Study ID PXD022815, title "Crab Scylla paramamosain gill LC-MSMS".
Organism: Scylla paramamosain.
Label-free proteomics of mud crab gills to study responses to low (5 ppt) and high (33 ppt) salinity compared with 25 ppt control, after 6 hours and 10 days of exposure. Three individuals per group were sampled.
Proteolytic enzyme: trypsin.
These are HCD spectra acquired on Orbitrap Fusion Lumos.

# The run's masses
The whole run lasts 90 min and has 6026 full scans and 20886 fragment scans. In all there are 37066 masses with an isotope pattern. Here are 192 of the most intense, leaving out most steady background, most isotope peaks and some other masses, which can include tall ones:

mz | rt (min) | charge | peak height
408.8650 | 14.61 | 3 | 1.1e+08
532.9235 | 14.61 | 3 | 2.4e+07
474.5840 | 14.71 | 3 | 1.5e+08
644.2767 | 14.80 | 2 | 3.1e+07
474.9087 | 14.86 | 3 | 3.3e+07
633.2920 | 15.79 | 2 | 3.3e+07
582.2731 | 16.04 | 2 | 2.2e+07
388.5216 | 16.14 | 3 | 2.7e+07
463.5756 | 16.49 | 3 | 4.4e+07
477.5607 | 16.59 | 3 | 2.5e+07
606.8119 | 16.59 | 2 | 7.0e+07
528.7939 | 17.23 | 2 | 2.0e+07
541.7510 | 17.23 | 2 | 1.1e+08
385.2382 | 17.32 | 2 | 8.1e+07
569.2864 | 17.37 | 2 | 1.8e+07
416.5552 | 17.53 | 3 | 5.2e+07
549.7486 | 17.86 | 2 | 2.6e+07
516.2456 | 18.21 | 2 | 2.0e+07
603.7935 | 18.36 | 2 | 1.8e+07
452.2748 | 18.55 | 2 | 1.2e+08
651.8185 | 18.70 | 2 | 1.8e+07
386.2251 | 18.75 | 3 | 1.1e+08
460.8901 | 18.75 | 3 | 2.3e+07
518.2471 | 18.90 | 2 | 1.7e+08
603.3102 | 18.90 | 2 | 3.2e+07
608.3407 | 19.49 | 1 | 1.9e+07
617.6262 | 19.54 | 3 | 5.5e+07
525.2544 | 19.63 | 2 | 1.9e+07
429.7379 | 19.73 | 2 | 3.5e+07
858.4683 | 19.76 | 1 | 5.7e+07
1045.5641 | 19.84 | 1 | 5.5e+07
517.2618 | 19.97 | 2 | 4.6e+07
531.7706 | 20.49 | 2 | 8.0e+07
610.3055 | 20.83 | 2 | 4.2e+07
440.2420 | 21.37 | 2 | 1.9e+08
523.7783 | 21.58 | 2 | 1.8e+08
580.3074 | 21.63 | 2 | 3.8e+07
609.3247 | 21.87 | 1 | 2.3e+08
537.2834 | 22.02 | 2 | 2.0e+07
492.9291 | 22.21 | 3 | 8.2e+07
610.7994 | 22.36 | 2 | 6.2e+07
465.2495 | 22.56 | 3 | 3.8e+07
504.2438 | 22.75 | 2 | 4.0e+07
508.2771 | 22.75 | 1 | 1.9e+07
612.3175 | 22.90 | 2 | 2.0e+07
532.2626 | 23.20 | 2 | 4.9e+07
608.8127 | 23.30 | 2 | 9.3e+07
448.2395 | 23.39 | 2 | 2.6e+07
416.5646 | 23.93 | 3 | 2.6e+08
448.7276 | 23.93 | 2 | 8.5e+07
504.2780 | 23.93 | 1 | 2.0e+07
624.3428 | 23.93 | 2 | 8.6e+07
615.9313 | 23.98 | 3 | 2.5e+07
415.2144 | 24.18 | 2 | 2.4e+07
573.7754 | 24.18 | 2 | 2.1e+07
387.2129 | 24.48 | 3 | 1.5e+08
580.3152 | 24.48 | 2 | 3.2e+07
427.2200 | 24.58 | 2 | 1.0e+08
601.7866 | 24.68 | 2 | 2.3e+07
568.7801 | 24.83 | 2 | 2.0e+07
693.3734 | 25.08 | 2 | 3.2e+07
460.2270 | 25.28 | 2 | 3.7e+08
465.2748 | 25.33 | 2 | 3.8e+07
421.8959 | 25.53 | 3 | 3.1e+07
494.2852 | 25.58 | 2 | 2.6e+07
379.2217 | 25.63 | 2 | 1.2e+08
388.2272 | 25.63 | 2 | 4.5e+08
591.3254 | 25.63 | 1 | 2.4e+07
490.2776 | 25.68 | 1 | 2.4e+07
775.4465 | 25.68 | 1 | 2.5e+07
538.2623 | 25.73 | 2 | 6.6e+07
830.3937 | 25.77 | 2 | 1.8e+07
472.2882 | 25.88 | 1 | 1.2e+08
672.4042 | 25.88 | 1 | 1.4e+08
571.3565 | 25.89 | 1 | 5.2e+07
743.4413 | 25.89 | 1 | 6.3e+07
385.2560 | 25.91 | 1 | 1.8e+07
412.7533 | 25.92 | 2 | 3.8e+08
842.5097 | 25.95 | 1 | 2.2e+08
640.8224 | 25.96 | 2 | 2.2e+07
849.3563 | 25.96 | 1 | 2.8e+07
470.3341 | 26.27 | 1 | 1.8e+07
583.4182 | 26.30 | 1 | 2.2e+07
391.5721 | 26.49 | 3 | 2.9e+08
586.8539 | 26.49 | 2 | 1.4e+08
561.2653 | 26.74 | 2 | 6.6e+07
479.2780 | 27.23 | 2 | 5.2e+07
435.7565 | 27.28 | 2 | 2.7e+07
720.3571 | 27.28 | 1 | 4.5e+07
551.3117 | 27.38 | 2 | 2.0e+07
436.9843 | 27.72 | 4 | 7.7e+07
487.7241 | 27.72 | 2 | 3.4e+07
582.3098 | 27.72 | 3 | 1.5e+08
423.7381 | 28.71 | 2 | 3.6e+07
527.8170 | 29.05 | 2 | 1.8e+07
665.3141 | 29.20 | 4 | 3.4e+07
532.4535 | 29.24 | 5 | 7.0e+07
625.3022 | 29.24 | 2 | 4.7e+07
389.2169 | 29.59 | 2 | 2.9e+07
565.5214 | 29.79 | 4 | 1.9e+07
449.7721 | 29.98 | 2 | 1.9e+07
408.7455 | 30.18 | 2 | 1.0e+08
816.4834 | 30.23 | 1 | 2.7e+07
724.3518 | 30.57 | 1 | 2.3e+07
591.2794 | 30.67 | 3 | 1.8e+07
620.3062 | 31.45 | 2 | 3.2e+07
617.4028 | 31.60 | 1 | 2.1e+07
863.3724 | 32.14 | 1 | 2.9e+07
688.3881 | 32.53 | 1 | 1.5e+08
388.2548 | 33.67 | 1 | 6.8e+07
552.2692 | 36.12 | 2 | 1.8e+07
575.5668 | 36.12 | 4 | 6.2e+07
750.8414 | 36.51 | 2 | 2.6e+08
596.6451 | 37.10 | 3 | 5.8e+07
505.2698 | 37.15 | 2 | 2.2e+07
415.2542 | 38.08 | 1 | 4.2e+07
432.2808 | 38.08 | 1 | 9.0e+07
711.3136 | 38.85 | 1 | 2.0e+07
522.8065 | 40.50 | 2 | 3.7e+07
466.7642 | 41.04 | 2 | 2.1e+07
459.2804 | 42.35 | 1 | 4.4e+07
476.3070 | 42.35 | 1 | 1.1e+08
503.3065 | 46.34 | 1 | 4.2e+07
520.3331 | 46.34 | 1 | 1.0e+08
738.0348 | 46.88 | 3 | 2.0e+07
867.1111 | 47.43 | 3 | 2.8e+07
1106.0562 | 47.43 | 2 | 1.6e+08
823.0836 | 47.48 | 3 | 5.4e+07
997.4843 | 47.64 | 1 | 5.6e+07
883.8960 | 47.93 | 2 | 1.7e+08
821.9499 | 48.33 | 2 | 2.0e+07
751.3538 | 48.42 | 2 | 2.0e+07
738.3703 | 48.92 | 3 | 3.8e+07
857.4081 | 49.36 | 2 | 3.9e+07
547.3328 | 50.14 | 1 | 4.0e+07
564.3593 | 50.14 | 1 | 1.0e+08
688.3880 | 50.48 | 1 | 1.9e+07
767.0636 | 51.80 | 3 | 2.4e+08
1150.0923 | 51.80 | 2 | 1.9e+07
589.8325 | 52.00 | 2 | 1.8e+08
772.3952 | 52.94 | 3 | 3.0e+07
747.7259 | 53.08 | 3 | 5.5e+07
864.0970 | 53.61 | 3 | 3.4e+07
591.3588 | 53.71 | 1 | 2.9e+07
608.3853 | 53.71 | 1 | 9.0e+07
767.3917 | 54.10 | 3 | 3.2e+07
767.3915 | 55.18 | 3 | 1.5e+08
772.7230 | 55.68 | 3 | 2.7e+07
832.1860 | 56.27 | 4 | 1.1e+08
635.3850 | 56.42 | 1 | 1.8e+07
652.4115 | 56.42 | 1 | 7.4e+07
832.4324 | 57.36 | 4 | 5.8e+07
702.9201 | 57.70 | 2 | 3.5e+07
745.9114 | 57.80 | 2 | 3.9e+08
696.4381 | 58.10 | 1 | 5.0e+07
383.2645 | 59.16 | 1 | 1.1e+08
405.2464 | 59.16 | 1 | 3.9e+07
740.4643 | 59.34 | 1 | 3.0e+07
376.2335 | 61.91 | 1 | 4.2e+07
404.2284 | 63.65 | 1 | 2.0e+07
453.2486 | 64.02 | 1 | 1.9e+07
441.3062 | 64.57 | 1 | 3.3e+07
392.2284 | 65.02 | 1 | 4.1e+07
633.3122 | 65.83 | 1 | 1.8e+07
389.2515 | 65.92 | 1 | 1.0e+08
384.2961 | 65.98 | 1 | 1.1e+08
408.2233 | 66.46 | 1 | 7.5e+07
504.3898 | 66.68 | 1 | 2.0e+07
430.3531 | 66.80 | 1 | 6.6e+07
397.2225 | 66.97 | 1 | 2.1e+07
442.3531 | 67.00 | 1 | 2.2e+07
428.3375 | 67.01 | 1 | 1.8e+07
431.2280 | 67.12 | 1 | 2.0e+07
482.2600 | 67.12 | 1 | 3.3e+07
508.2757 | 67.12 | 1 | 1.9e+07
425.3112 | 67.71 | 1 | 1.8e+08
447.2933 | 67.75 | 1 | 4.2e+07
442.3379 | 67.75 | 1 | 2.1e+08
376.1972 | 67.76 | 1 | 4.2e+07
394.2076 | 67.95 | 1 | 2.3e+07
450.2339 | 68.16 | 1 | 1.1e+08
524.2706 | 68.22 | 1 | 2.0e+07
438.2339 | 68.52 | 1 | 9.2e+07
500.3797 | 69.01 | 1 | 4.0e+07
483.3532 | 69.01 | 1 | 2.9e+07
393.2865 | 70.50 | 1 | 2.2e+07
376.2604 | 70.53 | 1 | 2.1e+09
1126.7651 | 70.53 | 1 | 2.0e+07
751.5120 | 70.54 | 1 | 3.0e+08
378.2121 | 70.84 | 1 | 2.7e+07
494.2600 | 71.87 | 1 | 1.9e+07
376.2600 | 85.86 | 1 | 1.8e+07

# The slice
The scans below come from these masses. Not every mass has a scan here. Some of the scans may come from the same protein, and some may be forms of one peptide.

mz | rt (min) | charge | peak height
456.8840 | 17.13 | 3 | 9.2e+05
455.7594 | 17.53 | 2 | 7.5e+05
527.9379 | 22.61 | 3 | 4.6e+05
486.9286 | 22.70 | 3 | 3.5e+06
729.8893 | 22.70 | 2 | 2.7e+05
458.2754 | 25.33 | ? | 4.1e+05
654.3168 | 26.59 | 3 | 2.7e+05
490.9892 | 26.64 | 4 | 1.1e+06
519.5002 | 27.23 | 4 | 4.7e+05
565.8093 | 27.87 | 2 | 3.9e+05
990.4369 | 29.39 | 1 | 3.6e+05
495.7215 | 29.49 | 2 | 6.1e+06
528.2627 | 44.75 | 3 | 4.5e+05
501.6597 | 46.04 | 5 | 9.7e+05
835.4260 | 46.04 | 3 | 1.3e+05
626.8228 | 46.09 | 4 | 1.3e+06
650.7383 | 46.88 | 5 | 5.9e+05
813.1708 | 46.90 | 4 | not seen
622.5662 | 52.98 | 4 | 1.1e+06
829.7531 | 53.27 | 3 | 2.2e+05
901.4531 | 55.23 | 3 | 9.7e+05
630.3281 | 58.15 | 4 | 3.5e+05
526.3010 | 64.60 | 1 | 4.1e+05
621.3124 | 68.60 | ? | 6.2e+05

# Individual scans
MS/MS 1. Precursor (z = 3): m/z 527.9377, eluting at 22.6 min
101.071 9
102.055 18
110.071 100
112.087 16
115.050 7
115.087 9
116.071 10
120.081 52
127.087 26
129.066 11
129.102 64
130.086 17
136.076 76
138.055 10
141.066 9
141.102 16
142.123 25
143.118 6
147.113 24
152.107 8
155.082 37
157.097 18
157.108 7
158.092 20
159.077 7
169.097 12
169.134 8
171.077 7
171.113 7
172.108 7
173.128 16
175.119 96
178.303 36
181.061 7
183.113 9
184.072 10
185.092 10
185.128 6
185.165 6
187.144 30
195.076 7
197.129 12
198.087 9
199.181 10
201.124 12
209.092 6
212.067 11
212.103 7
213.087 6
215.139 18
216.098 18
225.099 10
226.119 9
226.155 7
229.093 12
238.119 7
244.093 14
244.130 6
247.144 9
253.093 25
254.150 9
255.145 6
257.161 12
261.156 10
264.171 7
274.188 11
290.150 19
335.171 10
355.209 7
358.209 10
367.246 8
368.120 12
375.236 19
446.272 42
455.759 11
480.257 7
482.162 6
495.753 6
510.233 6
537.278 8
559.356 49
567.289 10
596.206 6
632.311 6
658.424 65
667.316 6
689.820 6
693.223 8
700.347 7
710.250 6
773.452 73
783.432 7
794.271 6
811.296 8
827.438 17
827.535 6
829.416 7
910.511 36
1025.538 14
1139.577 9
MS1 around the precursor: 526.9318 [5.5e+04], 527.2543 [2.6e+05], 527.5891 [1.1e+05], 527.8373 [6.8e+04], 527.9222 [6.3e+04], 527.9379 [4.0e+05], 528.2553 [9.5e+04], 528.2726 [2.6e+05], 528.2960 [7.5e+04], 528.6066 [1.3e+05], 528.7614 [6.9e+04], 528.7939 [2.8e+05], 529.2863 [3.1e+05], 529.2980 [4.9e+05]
Best candidate: ITNNNDHDVLATVR
Estimated confidence: confident, 99%
Lower-ranked matches: none
Fragment ions:
110.071 → Imm-H
112.087 → Imm-R-17
157.108 → y1-18
158.092 → y1-17
175.119 → y1
187.144 → a2
197.129 → b2-18
215.139 → b2
257.161 → y2-17
274.188 → y2
358.209 → y3-17
368.120 → int(DHD)
375.236 → y3
446.272 → y4
455.759 → y8(2+)
482.162 → int(NDHD)
559.356 → y5
658.424 → y6
773.452 → y7
910.511 → y8
1025.538 → y9
1139.577 → y10

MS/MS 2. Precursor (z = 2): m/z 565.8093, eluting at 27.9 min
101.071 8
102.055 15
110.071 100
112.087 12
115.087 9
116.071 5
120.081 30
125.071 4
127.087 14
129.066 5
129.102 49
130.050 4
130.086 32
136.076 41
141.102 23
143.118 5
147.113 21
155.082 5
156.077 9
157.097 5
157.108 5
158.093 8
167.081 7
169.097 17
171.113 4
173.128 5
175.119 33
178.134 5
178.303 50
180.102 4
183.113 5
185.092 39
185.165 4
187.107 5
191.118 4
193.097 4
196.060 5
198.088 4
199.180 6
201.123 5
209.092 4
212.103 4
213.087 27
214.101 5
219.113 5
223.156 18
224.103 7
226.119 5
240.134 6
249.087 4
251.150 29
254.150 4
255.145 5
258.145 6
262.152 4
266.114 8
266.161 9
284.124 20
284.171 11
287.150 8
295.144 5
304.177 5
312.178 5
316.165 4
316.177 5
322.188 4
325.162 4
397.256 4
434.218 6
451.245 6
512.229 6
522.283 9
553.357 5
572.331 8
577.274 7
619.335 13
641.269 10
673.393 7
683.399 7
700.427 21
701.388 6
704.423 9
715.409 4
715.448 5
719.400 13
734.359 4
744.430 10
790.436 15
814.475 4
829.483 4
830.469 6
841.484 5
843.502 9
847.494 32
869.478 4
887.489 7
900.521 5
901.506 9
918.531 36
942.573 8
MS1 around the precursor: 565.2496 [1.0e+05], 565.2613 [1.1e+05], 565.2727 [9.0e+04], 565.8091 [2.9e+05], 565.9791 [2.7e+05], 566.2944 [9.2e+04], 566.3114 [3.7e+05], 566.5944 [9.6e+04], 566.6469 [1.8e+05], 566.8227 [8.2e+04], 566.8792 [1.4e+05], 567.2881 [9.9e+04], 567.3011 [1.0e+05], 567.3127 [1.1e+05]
Best candidate: DPAFFRLHK
Estimated confidence: confident, 99%
Lower-ranked matches: none
Fragment ions:
110.071 → Imm-H
112.087 → Imm-R-17
120.081 → Imm-F
129.102 → y1-18
130.086 → y1-17
147.113 → y1
185.092 → a2
213.087 → b2
266.114 → b3-18
266.161 → y2-18
284.124 → b3
284.171 → y2
316.165 → int(PAF)
397.256 → y3
451.245 → int(FFR)
522.283 → int(AFFR)
553.357 → y4
619.335 → int(PAFFR)
683.399 → y5-17
700.427 → y5
734.359 → b6
830.469 → y6-17
847.494 → y6
901.506 → y7-17
918.531 → y7

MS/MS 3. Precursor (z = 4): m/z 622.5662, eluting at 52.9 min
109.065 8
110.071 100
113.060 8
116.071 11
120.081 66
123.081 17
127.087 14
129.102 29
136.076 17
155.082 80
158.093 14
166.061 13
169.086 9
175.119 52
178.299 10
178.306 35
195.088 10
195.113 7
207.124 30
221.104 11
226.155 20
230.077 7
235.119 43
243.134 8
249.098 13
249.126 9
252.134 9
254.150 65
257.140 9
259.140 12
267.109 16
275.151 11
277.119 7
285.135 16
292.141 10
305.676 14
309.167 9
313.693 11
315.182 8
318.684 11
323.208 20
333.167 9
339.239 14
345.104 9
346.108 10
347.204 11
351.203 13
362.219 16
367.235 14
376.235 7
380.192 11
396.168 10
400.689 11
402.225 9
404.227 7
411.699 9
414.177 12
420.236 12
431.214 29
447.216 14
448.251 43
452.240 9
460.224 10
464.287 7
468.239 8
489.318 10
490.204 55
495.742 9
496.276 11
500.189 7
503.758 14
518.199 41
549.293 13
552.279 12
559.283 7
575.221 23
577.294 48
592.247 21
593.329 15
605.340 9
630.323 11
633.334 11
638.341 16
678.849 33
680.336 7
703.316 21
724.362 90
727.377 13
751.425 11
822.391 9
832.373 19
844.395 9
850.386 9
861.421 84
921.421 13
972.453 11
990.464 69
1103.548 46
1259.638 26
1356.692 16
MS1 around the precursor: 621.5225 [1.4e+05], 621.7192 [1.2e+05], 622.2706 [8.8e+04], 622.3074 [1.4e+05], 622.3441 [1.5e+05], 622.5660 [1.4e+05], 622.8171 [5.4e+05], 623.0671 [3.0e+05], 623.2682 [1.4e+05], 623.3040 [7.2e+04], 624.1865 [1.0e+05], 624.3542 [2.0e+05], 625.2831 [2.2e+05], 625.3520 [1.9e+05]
Best candidate: (-17.03)-QGDPHGKFALPPGVLEHFETATR
Estimated confidence: confident, 99%
Lower-ranked matches: none
Fragment ions:
110.071 → Imm-H
120.081 → Imm-F
127.087 → int(PG-28)
155.082 → int(PG)
158.093 → y1-17
175.119 → y1
195.088 → int(HG)
195.113 → int(PP)
207.124 → int(PH-28)
235.119 → int(PH)
243.134 → int(LE)
249.098 → int(EH-18)
249.126 → int(FE-28)
252.134 → int(PPG)
254.150 → int(PGV)
257.140 → int(HF-28)
259.140 → y2-17
267.109 → int(EH)
277.119 → int(FE)
285.135 → int(HF)
292.141 → int(PHG)
347.204 → y3
351.203 → int(PPGV)
367.235 → int(PGVL)
380.192 → int(LEH)
396.168 → int(EHF-18)
404.227 → int(GKFA)
414.177 → int(EHF)
420.236 → int(PHGK)
431.214 → y7(2+)
448.251 → y4
464.287 → int(PPGVL)
490.204 → a5
496.276 → int(PGVLE)
500.189 → b5-18
518.199 → b5
552.279 → y9(2+)
559.283 → y5-18
575.221 → b6
577.294 → y5
593.329 → int(PPGVLE)
630.323 → y11(2+)
633.334 → int(PGVLEH)
638.341 → int(PHGKFA)
678.849 → y12(2+)
703.316 → b7
724.362 → y6
727.377 → y13(2+)
822.391 → a8
832.373 → b8-18
844.395 → y7-17
850.386 → b8
861.421 → y7
921.421 → b9
972.453 → y8-18
990.464 → y8
1103.548 → y9
1259.638 → y11
1356.692 → y12

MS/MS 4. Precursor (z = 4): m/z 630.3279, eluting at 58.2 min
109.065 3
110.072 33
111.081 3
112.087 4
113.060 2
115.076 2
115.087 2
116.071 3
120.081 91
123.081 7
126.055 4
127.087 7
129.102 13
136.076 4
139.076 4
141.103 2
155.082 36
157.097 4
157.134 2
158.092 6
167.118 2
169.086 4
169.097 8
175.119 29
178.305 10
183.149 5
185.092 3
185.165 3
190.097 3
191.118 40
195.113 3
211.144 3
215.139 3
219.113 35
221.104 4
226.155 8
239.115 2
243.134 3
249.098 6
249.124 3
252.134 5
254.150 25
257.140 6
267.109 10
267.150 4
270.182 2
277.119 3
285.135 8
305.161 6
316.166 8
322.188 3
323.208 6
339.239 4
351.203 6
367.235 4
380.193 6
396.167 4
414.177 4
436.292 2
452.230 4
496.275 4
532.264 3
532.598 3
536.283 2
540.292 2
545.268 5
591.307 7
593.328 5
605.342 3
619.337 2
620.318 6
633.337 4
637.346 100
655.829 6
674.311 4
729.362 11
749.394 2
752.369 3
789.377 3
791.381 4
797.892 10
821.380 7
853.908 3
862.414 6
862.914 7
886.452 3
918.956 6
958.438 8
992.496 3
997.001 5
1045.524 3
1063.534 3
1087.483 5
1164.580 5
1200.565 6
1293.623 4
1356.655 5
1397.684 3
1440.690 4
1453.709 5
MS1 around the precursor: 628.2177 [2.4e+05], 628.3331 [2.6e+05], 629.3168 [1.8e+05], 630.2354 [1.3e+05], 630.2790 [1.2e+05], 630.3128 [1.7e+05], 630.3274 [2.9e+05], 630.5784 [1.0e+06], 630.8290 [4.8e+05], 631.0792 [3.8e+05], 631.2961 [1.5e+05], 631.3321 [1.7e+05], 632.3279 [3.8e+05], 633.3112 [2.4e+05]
Best candidate: FALPPGVLEHFETATRDPAFFR
Estimated confidence: confident, 99%
Lower-ranked matches: none
Fragment ions:
110.072 → Imm-H
112.087 → Imm-R-17
120.081 → Imm-F
127.087 → int(PG-28)
129.102 → int(GV-28)
141.103 → int(PA-28)
155.082 → int(PG)
157.097 → int(GV)
158.092 → y1-17
167.118 → int(PP-28)
169.097 → int(PA)
175.119 → y1
183.149 → int(LP-28)
191.118 → a2
195.113 → int(PP)
211.144 → int(LP)
215.139 → int(LE-28)
219.113 → b2
239.115 → int(EH-28)
243.134 → int(LE)
249.098 → int(EH-18)
249.124 → int(FE-28)
252.134 → int(PPG)
254.150 → int(PGV)
257.140 → int(HF-28)
267.109 → int(EH)
270.182 → int(GVL)
277.119 → int(FE)
285.135 → int(HF)
305.161 → y2-17
316.166 → int(PAF)
322.188 → y2
351.203 → int(PPGV)
367.235 → int(PGVL)
380.193 → int(LEH)
396.167 → int(EHF-18)
414.177 → int(EHF)
452.230 → y3-17
496.275 → int(PGVLE)
532.264 → y13(3+)
532.598 → y13(3+) 13C
540.292 → y4
591.307 → y10(2+)
593.328 → int(PPGVLE)
620.318 → y5-17
633.337 → int(PGVLEH)
637.346 → y5
655.829 → y11(2+)
729.362 → y12(2+)
752.369 → y6
789.377 → y13-17(2+)
797.892 → y13(2+)
853.908 → y14-17(2+)
862.414 → y14(2+)
862.914 → y14(2+) 13C
918.956 → y15(2+)
992.496 → y8-17
997.001 → y17(2+)
1045.524 → y18(2+)
1063.534 → y9-17
1164.580 → y10-17
1293.623 → y11-17
1440.690 → y12-17

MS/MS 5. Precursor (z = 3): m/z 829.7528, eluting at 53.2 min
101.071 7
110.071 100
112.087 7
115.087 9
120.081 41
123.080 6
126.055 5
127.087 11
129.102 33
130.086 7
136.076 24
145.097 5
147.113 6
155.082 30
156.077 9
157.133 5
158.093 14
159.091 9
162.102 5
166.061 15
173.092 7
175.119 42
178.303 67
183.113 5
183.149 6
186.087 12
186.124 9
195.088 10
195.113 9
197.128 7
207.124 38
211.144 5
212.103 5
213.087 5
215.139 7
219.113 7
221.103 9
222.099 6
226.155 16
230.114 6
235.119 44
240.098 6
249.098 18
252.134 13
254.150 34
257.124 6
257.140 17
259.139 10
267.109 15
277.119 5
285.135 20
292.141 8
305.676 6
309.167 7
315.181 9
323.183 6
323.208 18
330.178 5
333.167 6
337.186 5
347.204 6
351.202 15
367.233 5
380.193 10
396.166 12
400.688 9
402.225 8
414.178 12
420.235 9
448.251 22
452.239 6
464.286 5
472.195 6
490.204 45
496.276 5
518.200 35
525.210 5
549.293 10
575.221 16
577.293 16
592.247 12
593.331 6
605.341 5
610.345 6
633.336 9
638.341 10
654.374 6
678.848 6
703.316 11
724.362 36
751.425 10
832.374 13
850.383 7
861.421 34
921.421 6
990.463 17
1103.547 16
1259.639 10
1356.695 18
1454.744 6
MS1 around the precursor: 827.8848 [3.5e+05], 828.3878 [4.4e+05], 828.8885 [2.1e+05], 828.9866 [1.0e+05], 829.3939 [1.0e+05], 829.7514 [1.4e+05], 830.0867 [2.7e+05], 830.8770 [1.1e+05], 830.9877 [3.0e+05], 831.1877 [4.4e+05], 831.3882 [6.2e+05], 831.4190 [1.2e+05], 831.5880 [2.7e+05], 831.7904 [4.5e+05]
Same neutral mass as scan 3, in a different charge state and at about the same time. The peaks in common include scan 3's y5, y6, y7, y8, y9, y11, y12 and y12(2+).
Best candidate: (-17.03)-QGDPHGKFALPPGVLEHFETATR
Estimated confidence: confident, 99%
Lower-ranked matches: none
Fragment ions:
101.071 → Imm-Q
110.071 → Imm-H
112.087 → Imm-R-17
120.081 → Imm-F
158.093 → y1-17
175.119 → y1
252.134 → int(PPG)
254.150 → int(PGV)
259.139 → y2-17
292.141 → int(PHG)
323.183 → int(HGK)
330.178 → y3-17
347.204 → y3
351.202 → int(PPGV)
367.233 → int(PGVL)
380.193 → int(LEH)
396.166 → int(EHF-18)
414.178 → int(EHF)
420.235 → int(PHGK)
448.251 → y4
464.286 → int(PPGVL)
490.204 → a5
496.276 → int(PGVLE)
518.200 → b5
575.221 → b6
577.293 → y5
593.331 → int(PPGVLE)
633.336 → int(PGVLEH)
638.341 → int(PHGKFA)
678.848 → y12(2+)
703.316 → b7
724.362 → y6
832.374 → b8-18
850.383 → b8
861.421 → y7
921.421 → b9
990.463 → y8
1103.547 → y9
1259.639 → y11
1356.695 → y12

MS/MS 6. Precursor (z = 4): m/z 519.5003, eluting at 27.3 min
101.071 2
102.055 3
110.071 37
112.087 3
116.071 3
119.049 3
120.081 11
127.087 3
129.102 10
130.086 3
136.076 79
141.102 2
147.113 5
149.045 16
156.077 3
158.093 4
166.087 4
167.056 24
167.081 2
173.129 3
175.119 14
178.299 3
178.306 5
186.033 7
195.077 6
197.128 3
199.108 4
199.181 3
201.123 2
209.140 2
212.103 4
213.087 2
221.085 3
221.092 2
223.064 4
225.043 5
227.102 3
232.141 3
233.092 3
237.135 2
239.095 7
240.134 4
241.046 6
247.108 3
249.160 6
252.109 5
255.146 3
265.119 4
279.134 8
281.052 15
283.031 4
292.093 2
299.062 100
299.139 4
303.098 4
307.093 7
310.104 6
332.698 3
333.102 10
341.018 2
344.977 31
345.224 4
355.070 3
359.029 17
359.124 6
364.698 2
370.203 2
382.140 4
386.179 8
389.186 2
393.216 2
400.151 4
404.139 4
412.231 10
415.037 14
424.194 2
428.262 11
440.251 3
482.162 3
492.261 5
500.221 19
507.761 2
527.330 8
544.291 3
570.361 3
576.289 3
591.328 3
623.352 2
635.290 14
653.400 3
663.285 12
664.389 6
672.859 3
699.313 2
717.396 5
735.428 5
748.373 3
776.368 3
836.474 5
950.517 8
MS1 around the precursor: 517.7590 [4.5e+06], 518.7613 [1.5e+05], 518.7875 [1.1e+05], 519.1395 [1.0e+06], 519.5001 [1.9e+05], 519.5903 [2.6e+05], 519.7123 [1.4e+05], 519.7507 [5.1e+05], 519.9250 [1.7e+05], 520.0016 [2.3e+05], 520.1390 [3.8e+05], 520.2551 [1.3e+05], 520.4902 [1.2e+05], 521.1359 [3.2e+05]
Best candidate: NPEYYGSLHNTAHVM(+15.99)LGR
Estimated confidence: fairly confident, 95%
Lower-ranked matches: none
Fragment ions:
102.055 → Imm-E
110.071 → Imm-H
112.087 → Imm-R-17
136.076 → Imm-Y
158.093 → y1-17
175.119 → y1
195.077 → b2-17
212.103 → b2
232.141 → y2
332.698 → y6-64(2+)
345.224 → y3
364.698 → y6(2+)
424.194 → int(HNTA)
428.262 → y4-64
492.261 → y4
507.761 → y9(2+)
527.330 → y5-64
544.291 → y10-64(2+)
576.289 → y10(2+)
591.328 → y5
664.389 → y6-64
735.428 → y7-64
836.474 → y8-64
950.517 → y9-64

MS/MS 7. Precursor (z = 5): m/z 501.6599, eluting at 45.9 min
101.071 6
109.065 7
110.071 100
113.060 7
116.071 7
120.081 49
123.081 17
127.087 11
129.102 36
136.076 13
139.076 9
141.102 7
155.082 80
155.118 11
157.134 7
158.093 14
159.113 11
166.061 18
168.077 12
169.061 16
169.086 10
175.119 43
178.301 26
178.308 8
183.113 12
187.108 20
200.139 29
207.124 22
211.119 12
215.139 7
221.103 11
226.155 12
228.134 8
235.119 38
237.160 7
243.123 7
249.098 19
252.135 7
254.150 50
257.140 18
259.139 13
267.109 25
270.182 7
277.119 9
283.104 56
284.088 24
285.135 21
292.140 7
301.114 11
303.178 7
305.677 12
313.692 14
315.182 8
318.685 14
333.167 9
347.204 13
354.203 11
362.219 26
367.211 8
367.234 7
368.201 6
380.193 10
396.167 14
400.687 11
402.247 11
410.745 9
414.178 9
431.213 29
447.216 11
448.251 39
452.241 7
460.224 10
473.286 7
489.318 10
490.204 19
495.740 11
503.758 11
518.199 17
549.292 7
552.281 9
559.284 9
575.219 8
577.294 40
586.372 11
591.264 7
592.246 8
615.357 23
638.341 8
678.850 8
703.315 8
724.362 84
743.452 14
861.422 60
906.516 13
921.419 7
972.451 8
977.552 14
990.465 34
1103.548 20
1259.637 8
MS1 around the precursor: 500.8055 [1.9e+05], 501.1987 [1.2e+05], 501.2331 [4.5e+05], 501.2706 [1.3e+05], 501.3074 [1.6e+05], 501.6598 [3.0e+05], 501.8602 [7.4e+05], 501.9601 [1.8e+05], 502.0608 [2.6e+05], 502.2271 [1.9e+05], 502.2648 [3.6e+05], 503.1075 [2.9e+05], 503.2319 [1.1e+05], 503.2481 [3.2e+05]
Against scan 5, this peptide measures about 17.03 Da heavier. The peaks in common include that scan's y4, y5, y6, y7, y8, y9, y11 and y12(2+). Moved by the same mass: scan 5's b6 to 592.246.
Best candidate: QGDPHGKFALPPGVLEHFETATR
Estimated confidence: confident, 99%
Lower-ranked matches: none
Fragment ions:
101.071 → a1
110.071 → Imm-H
120.081 → Imm-F
127.087 → int(PG-28)
155.082 → int(PG)
158.093 → a2
168.077 → b2-18
169.061 → b2-17
175.119 → y1
207.124 → int(PH-28)
235.119 → int(PH)
249.098 → int(EH-18)
252.135 → int(PPG)
254.150 → int(PGV)
257.140 → int(HF-28)
259.139 → y2-17
267.109 → int(EH)
270.182 → int(GVL)
277.119 → int(FE)
283.104 → b3-18
284.088 → b3-17
285.135 → int(HF)
292.140 → int(PHG)
301.114 → b3
347.204 → y3
367.234 → int(PGVL)
380.193 → int(LEH)
396.167 → int(EHF-18)
414.178 → int(EHF)
431.213 → y7(2+)
448.251 → y4
495.740 → y8(2+)
518.199 → b5-17
552.281 → y9(2+)
559.284 → y5-18
575.219 → b6-17
577.294 → y5
592.246 → b6
638.341 → int(PHGKFA)
678.850 → y12(2+)
703.315 → b7-17
724.362 → y6
861.422 → y7
921.419 → b9-17
972.451 → y8-18
990.465 → y8
1103.548 → y9
1259.637 → y11
Looks chimeric with: NLLSVAYKNVVGAR, 3+, precursor 501.96. Ions: b2 228.134, y3 303.178, y4 402.247, y6 615.357, y7 743.452, y8 906.516, y9 977.552

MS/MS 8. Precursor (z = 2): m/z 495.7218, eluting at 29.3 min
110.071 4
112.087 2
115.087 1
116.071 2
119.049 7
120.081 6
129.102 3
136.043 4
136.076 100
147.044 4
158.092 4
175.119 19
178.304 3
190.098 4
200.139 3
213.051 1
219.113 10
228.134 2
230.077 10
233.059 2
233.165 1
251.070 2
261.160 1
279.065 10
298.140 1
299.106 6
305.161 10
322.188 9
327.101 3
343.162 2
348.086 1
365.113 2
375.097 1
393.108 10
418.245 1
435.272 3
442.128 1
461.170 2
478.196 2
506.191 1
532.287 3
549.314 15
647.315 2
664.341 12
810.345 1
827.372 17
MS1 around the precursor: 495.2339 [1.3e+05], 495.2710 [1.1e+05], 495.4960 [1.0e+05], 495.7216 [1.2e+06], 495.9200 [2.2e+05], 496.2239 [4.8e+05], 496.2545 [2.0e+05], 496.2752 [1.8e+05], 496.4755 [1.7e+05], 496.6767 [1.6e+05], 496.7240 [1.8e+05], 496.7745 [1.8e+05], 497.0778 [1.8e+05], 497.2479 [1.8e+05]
Best candidate: YM(+31.99)DNIFR
Estimated confidence: fairly confident, 90%
Lower-ranked matches: none
Fragment ions:
112.087 → Imm-R-17
120.081 → Imm-F
136.076 → Imm-Y
158.092 → y1-17
175.119 → y1
200.139 → int(NI-28)
228.134 → int(NI)
230.077 → int(DN)
233.165 → int(IF-28)
251.070 → int(M(+31.99)D-28)
261.160 → int(IF)
279.065 → int(M(+31.99)D)
299.106 → a2
305.161 → y2-17
322.188 → y2
327.101 → b2
343.162 → int(DNI)
393.108 → int(M(+31.99)DN)
418.245 → y3-17
435.272 → y3
442.128 → b3
506.191 → int(M(+31.99)DNI)
532.287 → y4-17
549.314 → y4
647.315 → y5-17
664.341 → y5
810.345 → y6-17
827.372 → y6

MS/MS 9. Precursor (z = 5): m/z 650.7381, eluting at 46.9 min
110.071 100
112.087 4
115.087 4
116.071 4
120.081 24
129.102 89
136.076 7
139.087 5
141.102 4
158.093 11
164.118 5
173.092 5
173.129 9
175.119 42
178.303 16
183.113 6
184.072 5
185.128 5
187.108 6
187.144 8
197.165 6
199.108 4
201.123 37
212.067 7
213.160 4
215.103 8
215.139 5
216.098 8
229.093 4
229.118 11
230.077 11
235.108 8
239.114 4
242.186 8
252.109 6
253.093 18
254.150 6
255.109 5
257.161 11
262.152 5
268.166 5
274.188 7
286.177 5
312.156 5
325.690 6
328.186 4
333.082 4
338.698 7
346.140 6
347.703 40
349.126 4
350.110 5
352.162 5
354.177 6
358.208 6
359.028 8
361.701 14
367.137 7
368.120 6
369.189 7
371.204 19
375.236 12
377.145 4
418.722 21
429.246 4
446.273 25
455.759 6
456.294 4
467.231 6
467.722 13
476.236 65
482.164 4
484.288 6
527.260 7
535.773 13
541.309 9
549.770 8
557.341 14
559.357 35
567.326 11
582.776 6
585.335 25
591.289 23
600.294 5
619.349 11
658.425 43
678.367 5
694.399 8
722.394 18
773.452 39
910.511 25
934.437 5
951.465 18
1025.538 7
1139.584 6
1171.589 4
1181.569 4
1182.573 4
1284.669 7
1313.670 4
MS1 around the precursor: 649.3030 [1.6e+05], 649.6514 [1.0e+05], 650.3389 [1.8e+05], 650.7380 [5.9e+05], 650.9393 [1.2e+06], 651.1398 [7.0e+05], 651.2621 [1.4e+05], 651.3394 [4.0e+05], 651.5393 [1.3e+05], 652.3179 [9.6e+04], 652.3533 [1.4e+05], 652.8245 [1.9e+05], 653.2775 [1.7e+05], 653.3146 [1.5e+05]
Against scan 1, this peptide measures about 1667.86 Da heavier. Shared peaks include that scan's y4, y5, y6, y7, y8, y8(2+), y9 and y10.
Best candidate: VDRLTHNDFTLKIDITNNNDHDVLATVR
Estimated confidence: confident, 99%
Lower-ranked matches: none
Fragment ions:
110.071 → Imm-H
112.087 → Imm-R-17
120.081 → Imm-F
158.093 → y1-17
173.092 → int(AT)
173.129 → int(TV-28)
175.119 → y1
183.113 → int(TV-18)
185.128 → int(LA)
187.108 → a2
187.144 → int(LT-28)
201.123 → int(TV)
213.160 → int(VL)
215.103 → b2
215.139 → int(LT)
216.098 → int(TN)
229.093 → int(NN)
229.118 → int(ID)
230.077 → int(ND)
239.114 → int(TH)
242.186 → int(LK)
252.109 → int(HN)
253.093 → int(DH)
257.161 → y2-17
268.166 → int(LAT-18)
274.188 → y2
286.177 → int(LAT)
328.186 → int(DVL)
352.162 → int(HDV)
354.177 → b3-17
358.208 → y3-17
361.701 → b6(2+)
367.137 → int(HND)
368.120 → int(DHD)
371.204 → b3
375.236 → y3
377.145 → int(NDF)
418.722 → b7(2+)
429.246 → y4-17
446.273 → y4
455.759 → y8(2+)
456.294 → a4
467.231 → b8-18(2+)
467.722 → b8-17(2+)
476.236 → b8(2+)
482.164 → int(NDHD)
484.288 → b4
549.770 → b9(2+)
557.341 → a5
559.357 → y5
567.326 → b5-18
585.335 → b5
591.289 → b10-18(2+)
600.294 → b10(2+)
658.425 → y6
694.399 → a6
722.394 → b6
773.452 → y7
910.511 → y8
934.437 → b8-17
951.465 → b8
1025.538 → y9
1139.584 → y10
1181.569 → b10-18
1182.573 → b10-18 13C

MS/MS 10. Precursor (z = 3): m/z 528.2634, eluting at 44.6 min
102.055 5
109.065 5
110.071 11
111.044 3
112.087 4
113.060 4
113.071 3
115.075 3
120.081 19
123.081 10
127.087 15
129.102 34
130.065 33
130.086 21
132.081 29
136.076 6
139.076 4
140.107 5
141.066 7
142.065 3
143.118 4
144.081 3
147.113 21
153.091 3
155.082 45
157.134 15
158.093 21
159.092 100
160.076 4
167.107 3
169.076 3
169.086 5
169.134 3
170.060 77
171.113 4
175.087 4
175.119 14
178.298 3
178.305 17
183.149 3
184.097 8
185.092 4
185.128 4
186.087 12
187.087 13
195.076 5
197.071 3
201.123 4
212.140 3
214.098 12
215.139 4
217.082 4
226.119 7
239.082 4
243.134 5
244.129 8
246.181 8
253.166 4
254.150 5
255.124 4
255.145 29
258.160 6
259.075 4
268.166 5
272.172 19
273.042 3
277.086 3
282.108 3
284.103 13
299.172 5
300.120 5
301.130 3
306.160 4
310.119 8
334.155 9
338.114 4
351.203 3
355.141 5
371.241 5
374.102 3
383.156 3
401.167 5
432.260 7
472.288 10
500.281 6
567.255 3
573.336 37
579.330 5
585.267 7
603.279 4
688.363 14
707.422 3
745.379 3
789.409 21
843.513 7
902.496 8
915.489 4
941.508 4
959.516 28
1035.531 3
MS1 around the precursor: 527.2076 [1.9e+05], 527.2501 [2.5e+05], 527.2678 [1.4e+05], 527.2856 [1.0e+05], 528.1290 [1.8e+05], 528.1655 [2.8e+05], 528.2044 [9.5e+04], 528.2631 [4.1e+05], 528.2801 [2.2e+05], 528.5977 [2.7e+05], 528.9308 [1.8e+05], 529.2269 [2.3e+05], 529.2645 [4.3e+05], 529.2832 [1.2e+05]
Best candidate: WNAIEM(+15.99)DKFWVK
Estimated confidence: confident, 99%
Lower-ranked matches: none
Fragment ions:
102.055 → Imm-E
120.081 → Imm-F
129.102 → y1-18
130.086 → y1-17
147.113 → y1
159.092 → Imm-W
246.181 → y2
284.103 → b2-17
299.172 → int(NAI)
301.130 → b2
355.141 → b3-17
432.260 → y3
567.255 → b9-18(2+)
579.330 → y4
707.422 → y5

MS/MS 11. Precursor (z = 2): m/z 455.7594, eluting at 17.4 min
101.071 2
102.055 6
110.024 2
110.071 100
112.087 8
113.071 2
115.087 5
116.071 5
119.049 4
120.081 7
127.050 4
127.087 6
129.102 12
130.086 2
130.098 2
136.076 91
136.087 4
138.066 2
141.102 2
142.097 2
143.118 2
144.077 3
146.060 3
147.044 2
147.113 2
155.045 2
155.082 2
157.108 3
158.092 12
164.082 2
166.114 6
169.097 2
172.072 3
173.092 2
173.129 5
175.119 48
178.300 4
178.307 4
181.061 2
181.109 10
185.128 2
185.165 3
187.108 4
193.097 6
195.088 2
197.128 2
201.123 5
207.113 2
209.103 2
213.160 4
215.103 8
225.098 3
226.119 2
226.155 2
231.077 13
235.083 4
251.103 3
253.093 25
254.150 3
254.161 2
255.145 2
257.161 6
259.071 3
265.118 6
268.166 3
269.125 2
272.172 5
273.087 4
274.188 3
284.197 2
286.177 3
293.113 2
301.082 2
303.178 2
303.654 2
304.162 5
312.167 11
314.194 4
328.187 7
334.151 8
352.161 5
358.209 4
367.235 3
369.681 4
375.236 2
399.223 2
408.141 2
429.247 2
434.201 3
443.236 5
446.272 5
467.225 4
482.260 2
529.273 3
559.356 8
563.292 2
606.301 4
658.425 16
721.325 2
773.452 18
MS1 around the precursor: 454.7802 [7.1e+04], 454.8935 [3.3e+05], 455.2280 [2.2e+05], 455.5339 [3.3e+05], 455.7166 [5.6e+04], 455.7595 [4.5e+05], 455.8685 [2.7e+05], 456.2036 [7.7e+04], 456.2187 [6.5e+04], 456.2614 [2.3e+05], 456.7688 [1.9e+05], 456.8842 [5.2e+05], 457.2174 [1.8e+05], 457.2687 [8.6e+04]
Relative to scan 1, the neutral mass is about 671.29 Da lighter. Recurring here: that scan's y1, y2, y3, y4, y5, y6 and y7.
Best candidate: HDVLATVR
Estimated confidence: confident, 99%
Lower-ranked matches: none
Fragment ions:
110.071 → Imm-H
112.087 → Imm-R-17
155.082 → int(AT-18)
157.108 → y1-18
158.092 → y1-17
173.092 → int(AT)
173.129 → int(TV-28)
175.119 → y1
185.128 → int(LA)
185.165 → int(VL-28)
187.108 → int(DV-28)
201.123 → int(TV)
213.160 → int(VL)
215.103 → int(DV)
225.098 → a2
235.083 → b2-18
253.093 → b2
257.161 → y2-17
268.166 → int(LAT-18)
274.188 → y2
284.197 → int(VLA)
286.177 → int(LAT)
328.187 → int(DVL)
334.151 → b3-18
352.161 → b3
358.209 → y3-17
375.236 → y3
399.223 → int(DVLA)
429.247 → y4-17
446.272 → y4
559.356 → y5
658.425 → y6
773.452 → y7

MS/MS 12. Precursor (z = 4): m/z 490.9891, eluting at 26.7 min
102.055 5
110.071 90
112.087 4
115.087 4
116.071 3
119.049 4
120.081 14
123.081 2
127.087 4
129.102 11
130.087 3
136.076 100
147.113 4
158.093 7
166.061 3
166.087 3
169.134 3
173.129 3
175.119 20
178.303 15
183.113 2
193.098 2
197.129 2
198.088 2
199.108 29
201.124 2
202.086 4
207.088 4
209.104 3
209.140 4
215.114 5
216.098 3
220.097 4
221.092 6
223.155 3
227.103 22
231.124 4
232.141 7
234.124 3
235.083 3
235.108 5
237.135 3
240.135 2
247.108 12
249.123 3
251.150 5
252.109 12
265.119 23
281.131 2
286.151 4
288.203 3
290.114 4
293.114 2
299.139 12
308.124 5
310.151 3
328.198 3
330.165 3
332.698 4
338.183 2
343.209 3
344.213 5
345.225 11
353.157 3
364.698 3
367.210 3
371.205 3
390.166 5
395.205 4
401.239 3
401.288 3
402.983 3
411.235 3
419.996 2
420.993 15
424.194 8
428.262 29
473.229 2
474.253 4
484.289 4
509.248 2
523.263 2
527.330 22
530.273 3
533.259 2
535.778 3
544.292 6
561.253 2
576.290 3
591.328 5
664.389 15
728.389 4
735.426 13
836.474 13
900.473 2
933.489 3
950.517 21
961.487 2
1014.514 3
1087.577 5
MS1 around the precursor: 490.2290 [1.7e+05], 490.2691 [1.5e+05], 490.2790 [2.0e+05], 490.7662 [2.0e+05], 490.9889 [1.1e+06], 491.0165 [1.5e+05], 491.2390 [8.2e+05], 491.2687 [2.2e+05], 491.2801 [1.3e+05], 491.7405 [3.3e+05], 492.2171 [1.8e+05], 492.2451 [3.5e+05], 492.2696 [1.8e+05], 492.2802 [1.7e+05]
Relative to scan 6, the neutral mass is about 114.04 Da lighter. Shared peaks include scan 6's y1, y2, y3, y5, y6(2+) and y10(2+).
Best candidate: PEYYGSLHNTAHVM(+15.99)LGR
Estimated confidence: confident, 99%
Lower-ranked matches: none
Fragment ions:
102.055 → Imm-E
110.071 → Imm-H
112.087 → Imm-R-17
136.076 → Imm-Y
158.093 → y1-17
173.129 → int(SL-28)
175.119 → y1
183.113 → int(SL-18)
193.098 → int(YG-28)
198.088 → int(NT-18)
199.108 → a2
201.124 → int(SL)
209.104 → int(AH)
209.140 → int(HV-28)
215.114 → y2-17
216.098 → int(NT)
221.092 → int(YG)
223.155 → int(LH-28)
227.103 → b2
232.141 → y2
237.135 → int(HV)
251.150 → int(LH)
252.109 → int(HN)
265.119 → int(EY-28)
290.114 → int(YGS-18)
293.114 → int(EY)
308.124 → int(YGS)
310.151 → int(TAH)
328.198 → y3-17
332.698 → y6-64(2+)
338.183 → int(SLH)
345.225 → y3
353.157 → int(HNT)
364.698 → y6(2+)
390.166 → b3
395.205 → int(GSLH)
424.194 → int(HNTA)
428.262 → y4-64
474.253 → y4-18
527.330 → y5-64
544.292 → y10-64(2+)
576.290 → y10(2+)
591.328 → y5
664.389 → y6-64
728.389 → y6
735.426 → y7-64
836.474 → y8-64
900.473 → y8
950.517 → y9-64
1014.514 → y9
1087.577 → y10-64

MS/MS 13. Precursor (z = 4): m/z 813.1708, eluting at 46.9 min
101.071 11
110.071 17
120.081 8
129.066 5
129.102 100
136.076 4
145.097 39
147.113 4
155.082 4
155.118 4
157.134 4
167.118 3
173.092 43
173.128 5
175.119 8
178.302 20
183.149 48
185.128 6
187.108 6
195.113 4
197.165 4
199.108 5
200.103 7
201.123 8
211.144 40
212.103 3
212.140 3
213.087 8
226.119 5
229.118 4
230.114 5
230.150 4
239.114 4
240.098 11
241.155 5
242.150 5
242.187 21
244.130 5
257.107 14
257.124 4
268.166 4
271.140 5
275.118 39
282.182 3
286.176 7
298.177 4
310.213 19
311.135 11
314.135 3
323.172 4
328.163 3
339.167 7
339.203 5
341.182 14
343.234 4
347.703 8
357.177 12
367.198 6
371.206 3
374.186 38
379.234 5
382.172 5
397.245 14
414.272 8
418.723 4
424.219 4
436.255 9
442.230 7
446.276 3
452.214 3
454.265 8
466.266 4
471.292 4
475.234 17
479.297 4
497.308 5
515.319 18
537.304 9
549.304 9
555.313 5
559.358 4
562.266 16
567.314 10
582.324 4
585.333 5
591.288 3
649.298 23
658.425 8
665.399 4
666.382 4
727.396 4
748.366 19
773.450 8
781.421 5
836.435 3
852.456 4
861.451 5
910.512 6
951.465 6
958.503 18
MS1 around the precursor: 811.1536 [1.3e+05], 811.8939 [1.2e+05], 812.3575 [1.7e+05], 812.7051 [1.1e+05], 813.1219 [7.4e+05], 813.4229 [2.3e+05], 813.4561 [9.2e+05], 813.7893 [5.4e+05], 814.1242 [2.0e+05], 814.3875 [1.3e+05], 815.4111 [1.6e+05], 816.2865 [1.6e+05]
The same neutral mass as scan 9, at another charge and at about the same time. The peaks in common include scan 9's b7(2+), b8, y1, y4, y5, y6, y7 and y8.
Best candidate: VDRLTHNDFTLKIDITNNNDHDVLATVR
Estimated confidence: fairly confident, 90%
Lower-ranked matches: none
Fragment ions:
110.071 → Imm-H
120.081 → Imm-F
175.119 → y1
187.108 → a2
371.206 → b3
418.723 → b7(2+)
446.276 → y4
559.358 → y5
585.333 → b5
591.288 → b10-18(2+)
658.425 → y6
773.450 → y7
836.435 → b7
910.512 → y8
951.465 → b8

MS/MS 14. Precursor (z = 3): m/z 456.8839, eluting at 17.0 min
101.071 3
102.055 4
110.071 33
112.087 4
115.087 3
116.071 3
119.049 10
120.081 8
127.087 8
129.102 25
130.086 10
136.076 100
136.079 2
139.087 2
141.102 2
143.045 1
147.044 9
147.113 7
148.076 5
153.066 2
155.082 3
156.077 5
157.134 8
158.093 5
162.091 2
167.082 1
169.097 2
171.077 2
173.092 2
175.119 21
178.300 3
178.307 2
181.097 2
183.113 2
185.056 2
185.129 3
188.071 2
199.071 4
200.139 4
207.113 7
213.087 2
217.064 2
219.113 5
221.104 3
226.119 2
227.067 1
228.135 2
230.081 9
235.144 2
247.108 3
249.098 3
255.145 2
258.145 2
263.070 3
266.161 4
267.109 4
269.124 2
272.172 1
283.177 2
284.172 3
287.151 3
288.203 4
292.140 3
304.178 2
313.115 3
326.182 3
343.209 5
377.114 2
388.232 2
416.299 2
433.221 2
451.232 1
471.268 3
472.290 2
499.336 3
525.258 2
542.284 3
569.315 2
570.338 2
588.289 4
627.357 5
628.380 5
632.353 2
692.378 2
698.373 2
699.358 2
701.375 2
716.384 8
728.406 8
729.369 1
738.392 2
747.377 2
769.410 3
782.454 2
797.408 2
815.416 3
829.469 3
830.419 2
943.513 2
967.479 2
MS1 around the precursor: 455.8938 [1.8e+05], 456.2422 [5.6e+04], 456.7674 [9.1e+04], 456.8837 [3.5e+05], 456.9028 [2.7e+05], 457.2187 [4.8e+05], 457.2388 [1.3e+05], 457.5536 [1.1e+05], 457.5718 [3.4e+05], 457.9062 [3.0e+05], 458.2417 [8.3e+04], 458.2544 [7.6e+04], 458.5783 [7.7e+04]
Best candidate: YM(+15.99)DNIFREHK
Estimated confidence: fairly confident, 95%
Lower-ranked matches: none
Fragment ions:
102.055 → Imm-E
110.071 → Imm-H
112.087 → Imm-R-17
120.081 → Imm-F
129.102 → y1-18
130.086 → y1-17
136.076 → Imm-Y
147.113 → y1
207.113 → y3(2+)
247.108 → b2-64
266.161 → y2-18
284.172 → y2
377.114 → int(M(+15.99)DN)
433.221 → int(FRE)
569.315 → y4
698.373 → y5-18
699.358 → y5-17
716.384 → y5
829.469 → y6
943.513 → y7

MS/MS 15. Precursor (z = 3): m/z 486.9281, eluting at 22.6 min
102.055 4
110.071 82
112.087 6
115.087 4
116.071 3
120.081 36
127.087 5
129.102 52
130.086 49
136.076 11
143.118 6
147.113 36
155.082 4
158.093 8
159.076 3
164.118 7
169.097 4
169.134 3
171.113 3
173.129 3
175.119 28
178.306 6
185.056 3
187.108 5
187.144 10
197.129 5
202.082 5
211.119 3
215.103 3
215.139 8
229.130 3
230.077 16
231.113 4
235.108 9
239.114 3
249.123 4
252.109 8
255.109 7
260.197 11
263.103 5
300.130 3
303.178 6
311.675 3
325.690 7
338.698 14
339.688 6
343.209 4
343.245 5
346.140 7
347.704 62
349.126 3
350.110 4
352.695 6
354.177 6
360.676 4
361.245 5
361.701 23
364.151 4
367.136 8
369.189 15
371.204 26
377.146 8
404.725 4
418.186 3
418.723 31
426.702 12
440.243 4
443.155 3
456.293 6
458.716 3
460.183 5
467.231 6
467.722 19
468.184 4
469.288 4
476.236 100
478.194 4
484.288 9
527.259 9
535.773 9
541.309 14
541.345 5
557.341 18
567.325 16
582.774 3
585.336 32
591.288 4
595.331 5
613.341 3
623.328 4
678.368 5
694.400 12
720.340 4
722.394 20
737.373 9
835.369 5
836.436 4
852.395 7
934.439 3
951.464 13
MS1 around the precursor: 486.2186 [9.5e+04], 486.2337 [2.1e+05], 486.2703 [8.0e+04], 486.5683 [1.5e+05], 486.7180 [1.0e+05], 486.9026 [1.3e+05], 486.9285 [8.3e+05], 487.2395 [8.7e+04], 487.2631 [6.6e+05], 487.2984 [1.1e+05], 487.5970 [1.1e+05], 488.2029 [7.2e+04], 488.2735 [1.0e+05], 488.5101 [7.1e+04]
Relative to scan 13, the neutral mass is about 1790.89 Da lighter. The peaks in common include that scan's b3, b5, b7, b7(2+) and b8.
Best candidate: VDRLTHNDFTLK
Estimated confidence: confident, 99%
Lower-ranked matches: none
Fragment ions:
110.071 → Imm-H
112.087 → Imm-R-17
120.081 → Imm-F
129.102 → y1-18
130.086 → y1-17
147.113 → y1
187.108 → a2
187.144 → int(LT-28)
197.129 → int(LT-18)
202.082 → int(ND-28)
211.119 → int(TH-28)
215.103 → b2
215.139 → int(LT)
230.077 → int(ND)
231.113 → int(FT-18)
235.108 → int(DF-28)
239.114 → int(TH)
249.123 → int(FT)
252.109 → int(HN)
260.197 → y2
263.103 → int(DF)
343.209 → a3
346.140 → int(DFT-18)
352.695 → b6-18(2+)
354.177 → b3-17
361.245 → y3
361.701 → b6(2+)
364.151 → int(DFT)
367.136 → int(HND)
371.204 → b3
377.146 → int(NDF)
418.723 → b7(2+)
456.293 → a4
467.231 → b8-18(2+)
467.722 → b8-17(2+)
468.184 → int(THND)
476.236 → b8(2+)
478.194 → int(NDFT)
484.288 → b4
557.341 → a5
567.325 → b5-18
585.336 → b5
591.288 → b10-18(2+)
694.400 → a6
722.394 → b6
836.436 → b7
934.439 → b8-17
951.464 → b8

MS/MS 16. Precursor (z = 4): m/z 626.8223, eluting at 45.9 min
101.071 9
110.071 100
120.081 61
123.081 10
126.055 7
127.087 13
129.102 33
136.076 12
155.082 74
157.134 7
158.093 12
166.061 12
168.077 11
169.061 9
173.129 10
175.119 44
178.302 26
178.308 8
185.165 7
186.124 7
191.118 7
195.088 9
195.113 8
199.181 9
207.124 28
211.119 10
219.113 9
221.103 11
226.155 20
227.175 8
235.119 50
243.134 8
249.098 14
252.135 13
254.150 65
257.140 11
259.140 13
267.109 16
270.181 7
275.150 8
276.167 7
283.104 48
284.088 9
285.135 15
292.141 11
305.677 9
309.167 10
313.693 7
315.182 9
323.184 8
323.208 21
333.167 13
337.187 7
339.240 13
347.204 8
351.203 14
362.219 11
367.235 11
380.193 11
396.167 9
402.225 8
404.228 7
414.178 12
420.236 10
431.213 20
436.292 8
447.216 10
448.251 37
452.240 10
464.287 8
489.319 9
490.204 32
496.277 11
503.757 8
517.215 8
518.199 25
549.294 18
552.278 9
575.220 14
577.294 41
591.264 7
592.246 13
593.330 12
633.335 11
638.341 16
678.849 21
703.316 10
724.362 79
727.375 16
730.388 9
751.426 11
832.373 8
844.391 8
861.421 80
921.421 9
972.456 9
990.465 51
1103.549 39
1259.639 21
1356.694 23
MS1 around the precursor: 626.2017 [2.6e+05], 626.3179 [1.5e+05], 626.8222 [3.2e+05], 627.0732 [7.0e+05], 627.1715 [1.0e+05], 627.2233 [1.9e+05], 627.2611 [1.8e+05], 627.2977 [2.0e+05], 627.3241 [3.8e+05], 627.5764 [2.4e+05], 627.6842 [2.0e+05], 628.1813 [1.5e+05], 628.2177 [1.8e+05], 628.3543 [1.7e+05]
Same neutral mass as scan 7, in a different charge state and at about the same time. Recurring here: scan 7's y6, y7, y7(2+), y8, y9, y9(2+), y11 and y12(2+).
Best candidate: QGDPHGKFALPPGVLEHFETATR
Estimated confidence: confident, 99%
Lower-ranked matches: none
Fragment ions:
101.071 → a1
110.071 → Imm-H
120.081 → Imm-F
127.087 → int(PG-28)
155.082 → int(PG)
158.093 → a2
168.077 → b2-18
169.061 → b2-17
175.119 → y1
186.124 → int(GK)
191.118 → int(FA-28)
195.088 → int(HG)
195.113 → int(PP)
207.124 → int(PH-28)
219.113 → int(FA)
235.119 → int(PH)
243.134 → int(LE)
249.098 → int(EH-18)
252.135 → int(PPG)
254.150 → int(PGV)
257.140 → int(HF-28)
259.140 → y2-17
267.109 → int(EH)
270.181 → int(GVL)
276.167 → y2
283.104 → b3-18
284.088 → b3-17
285.135 → int(HF)
292.141 → int(PHG)
323.184 → int(HGK)
347.204 → y3
351.203 → int(PPGV)
367.235 → int(PGVL)
380.193 → int(LEH)
396.167 → int(EHF-18)
404.228 → int(GKFA)
414.178 → int(EHF)
420.236 → int(PHGK)
431.213 → y7(2+)
448.251 → y4
464.287 → int(PPGVL)
496.277 → int(PGVLE)
517.215 → b5-18
518.199 → b5-17
552.278 → y9(2+)
575.220 → b6-17
577.294 → y5
592.246 → b6
593.330 → int(PPGVLE)
633.335 → int(PGVLEH)
638.341 → int(PHGKFA)
678.849 → y12(2+)
703.316 → b7-17
724.362 → y6
727.375 → y13(2+)
844.391 → y7-17
861.421 → y7
921.421 → b9-17
972.456 → y8-18
990.465 → y8
1103.549 → y9
1259.639 → y11
1356.694 → y12

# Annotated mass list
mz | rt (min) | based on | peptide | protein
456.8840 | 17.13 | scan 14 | YM(+15.99)DNIFREHK | Hemocyanin subunit 1 (A0A0U1ZVT9)
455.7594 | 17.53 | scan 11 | HDVLATVR | Hemocyanin subunit 1 (A0A0U1ZVT9)
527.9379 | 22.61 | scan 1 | ITNNNDHDVLATVR | Hemocyanin subunit 1 (A0A0U1ZVT9)
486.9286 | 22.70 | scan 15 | VDRLTHNDFTLK | Hemocyanin subunit 1 (A0A0U1ZVT9)
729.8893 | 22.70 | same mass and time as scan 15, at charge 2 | VDRLTHNDFTLK | Hemocyanin subunit 1 (A0A0U1ZVT9)
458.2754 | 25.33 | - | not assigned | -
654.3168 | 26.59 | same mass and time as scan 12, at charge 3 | PEYYGSLHNTAHVM(+15.99)LGR | Hemocyanin subunit 1 (A0A0U1ZVT9)
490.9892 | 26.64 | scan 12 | PEYYGSLHNTAHVM(+15.99)LGR | Hemocyanin subunit 1 (A0A0U1ZVT9)
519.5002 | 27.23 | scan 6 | NPEYYGSLHNTAHVM(+15.99)LGR | Hemocyanin subunit 1 (A0A0U1ZVT9)
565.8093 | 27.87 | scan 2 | DPAFFRLHK | Hemocyanin subunit 1 (A0A0U1ZVT9)
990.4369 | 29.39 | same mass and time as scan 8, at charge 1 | YM(+31.99)DNIFR | Hemocyanin subunit 1 (A0A0U1ZVT9)
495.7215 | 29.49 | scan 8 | YM(+31.99)DNIFR | Hemocyanin subunit 1 (A0A0U1ZVT9)
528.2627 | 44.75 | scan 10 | WNAIEM(+15.99)DKFWVK | Hemocyanin subunit 1 (A0A0U1ZVT9)
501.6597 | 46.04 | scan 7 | QGDPHGKFALPPGVLEHFETATR | Hemocyanin subunit 1 (A0A0U1ZVT9)
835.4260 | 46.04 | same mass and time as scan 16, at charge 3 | QGDPHGKFALPPGVLEHFETATR | Hemocyanin subunit 1 (A0A0U1ZVT9)
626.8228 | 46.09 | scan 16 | QGDPHGKFALPPGVLEHFETATR | Hemocyanin subunit 1 (A0A0U1ZVT9)
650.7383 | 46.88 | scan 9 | VDRLTHNDFTLKIDITNNNDHDVLATVR | Hemocyanin subunit 1 (A0A0U1ZVT9)
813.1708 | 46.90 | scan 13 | VDRLTHNDFTLKIDITNNNDHDVLATVR | Hemocyanin subunit 1 (A0A0U1ZVT9)
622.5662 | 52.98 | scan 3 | (-17.03)-QGDPHGKFALPPGVLEHFETATR | Hemocyanin subunit 1 (A0A0U1ZVT9)
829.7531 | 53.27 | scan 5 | (-17.03)-QGDPHGKFALPPGVLEHFETATR | Hemocyanin subunit 1 (A0A0U1ZVT9)
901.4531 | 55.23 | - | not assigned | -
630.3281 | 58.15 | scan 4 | FALPPGVLEHFETATRDPAFFR | Hemocyanin subunit 1 (A0A0U1ZVT9)
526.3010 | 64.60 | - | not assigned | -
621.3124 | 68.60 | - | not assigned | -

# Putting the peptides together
- Scans 1, 2, 3, 4, 5, 6, 7, 8, 9, 10, 11, 12, 13, 14, 15 and 16: 12 peptides of Hemocyanin subunit 1 (A0A0U1ZVT9). These scans cover residues 359-418, 475-502 and 523-534 of its 676 residues.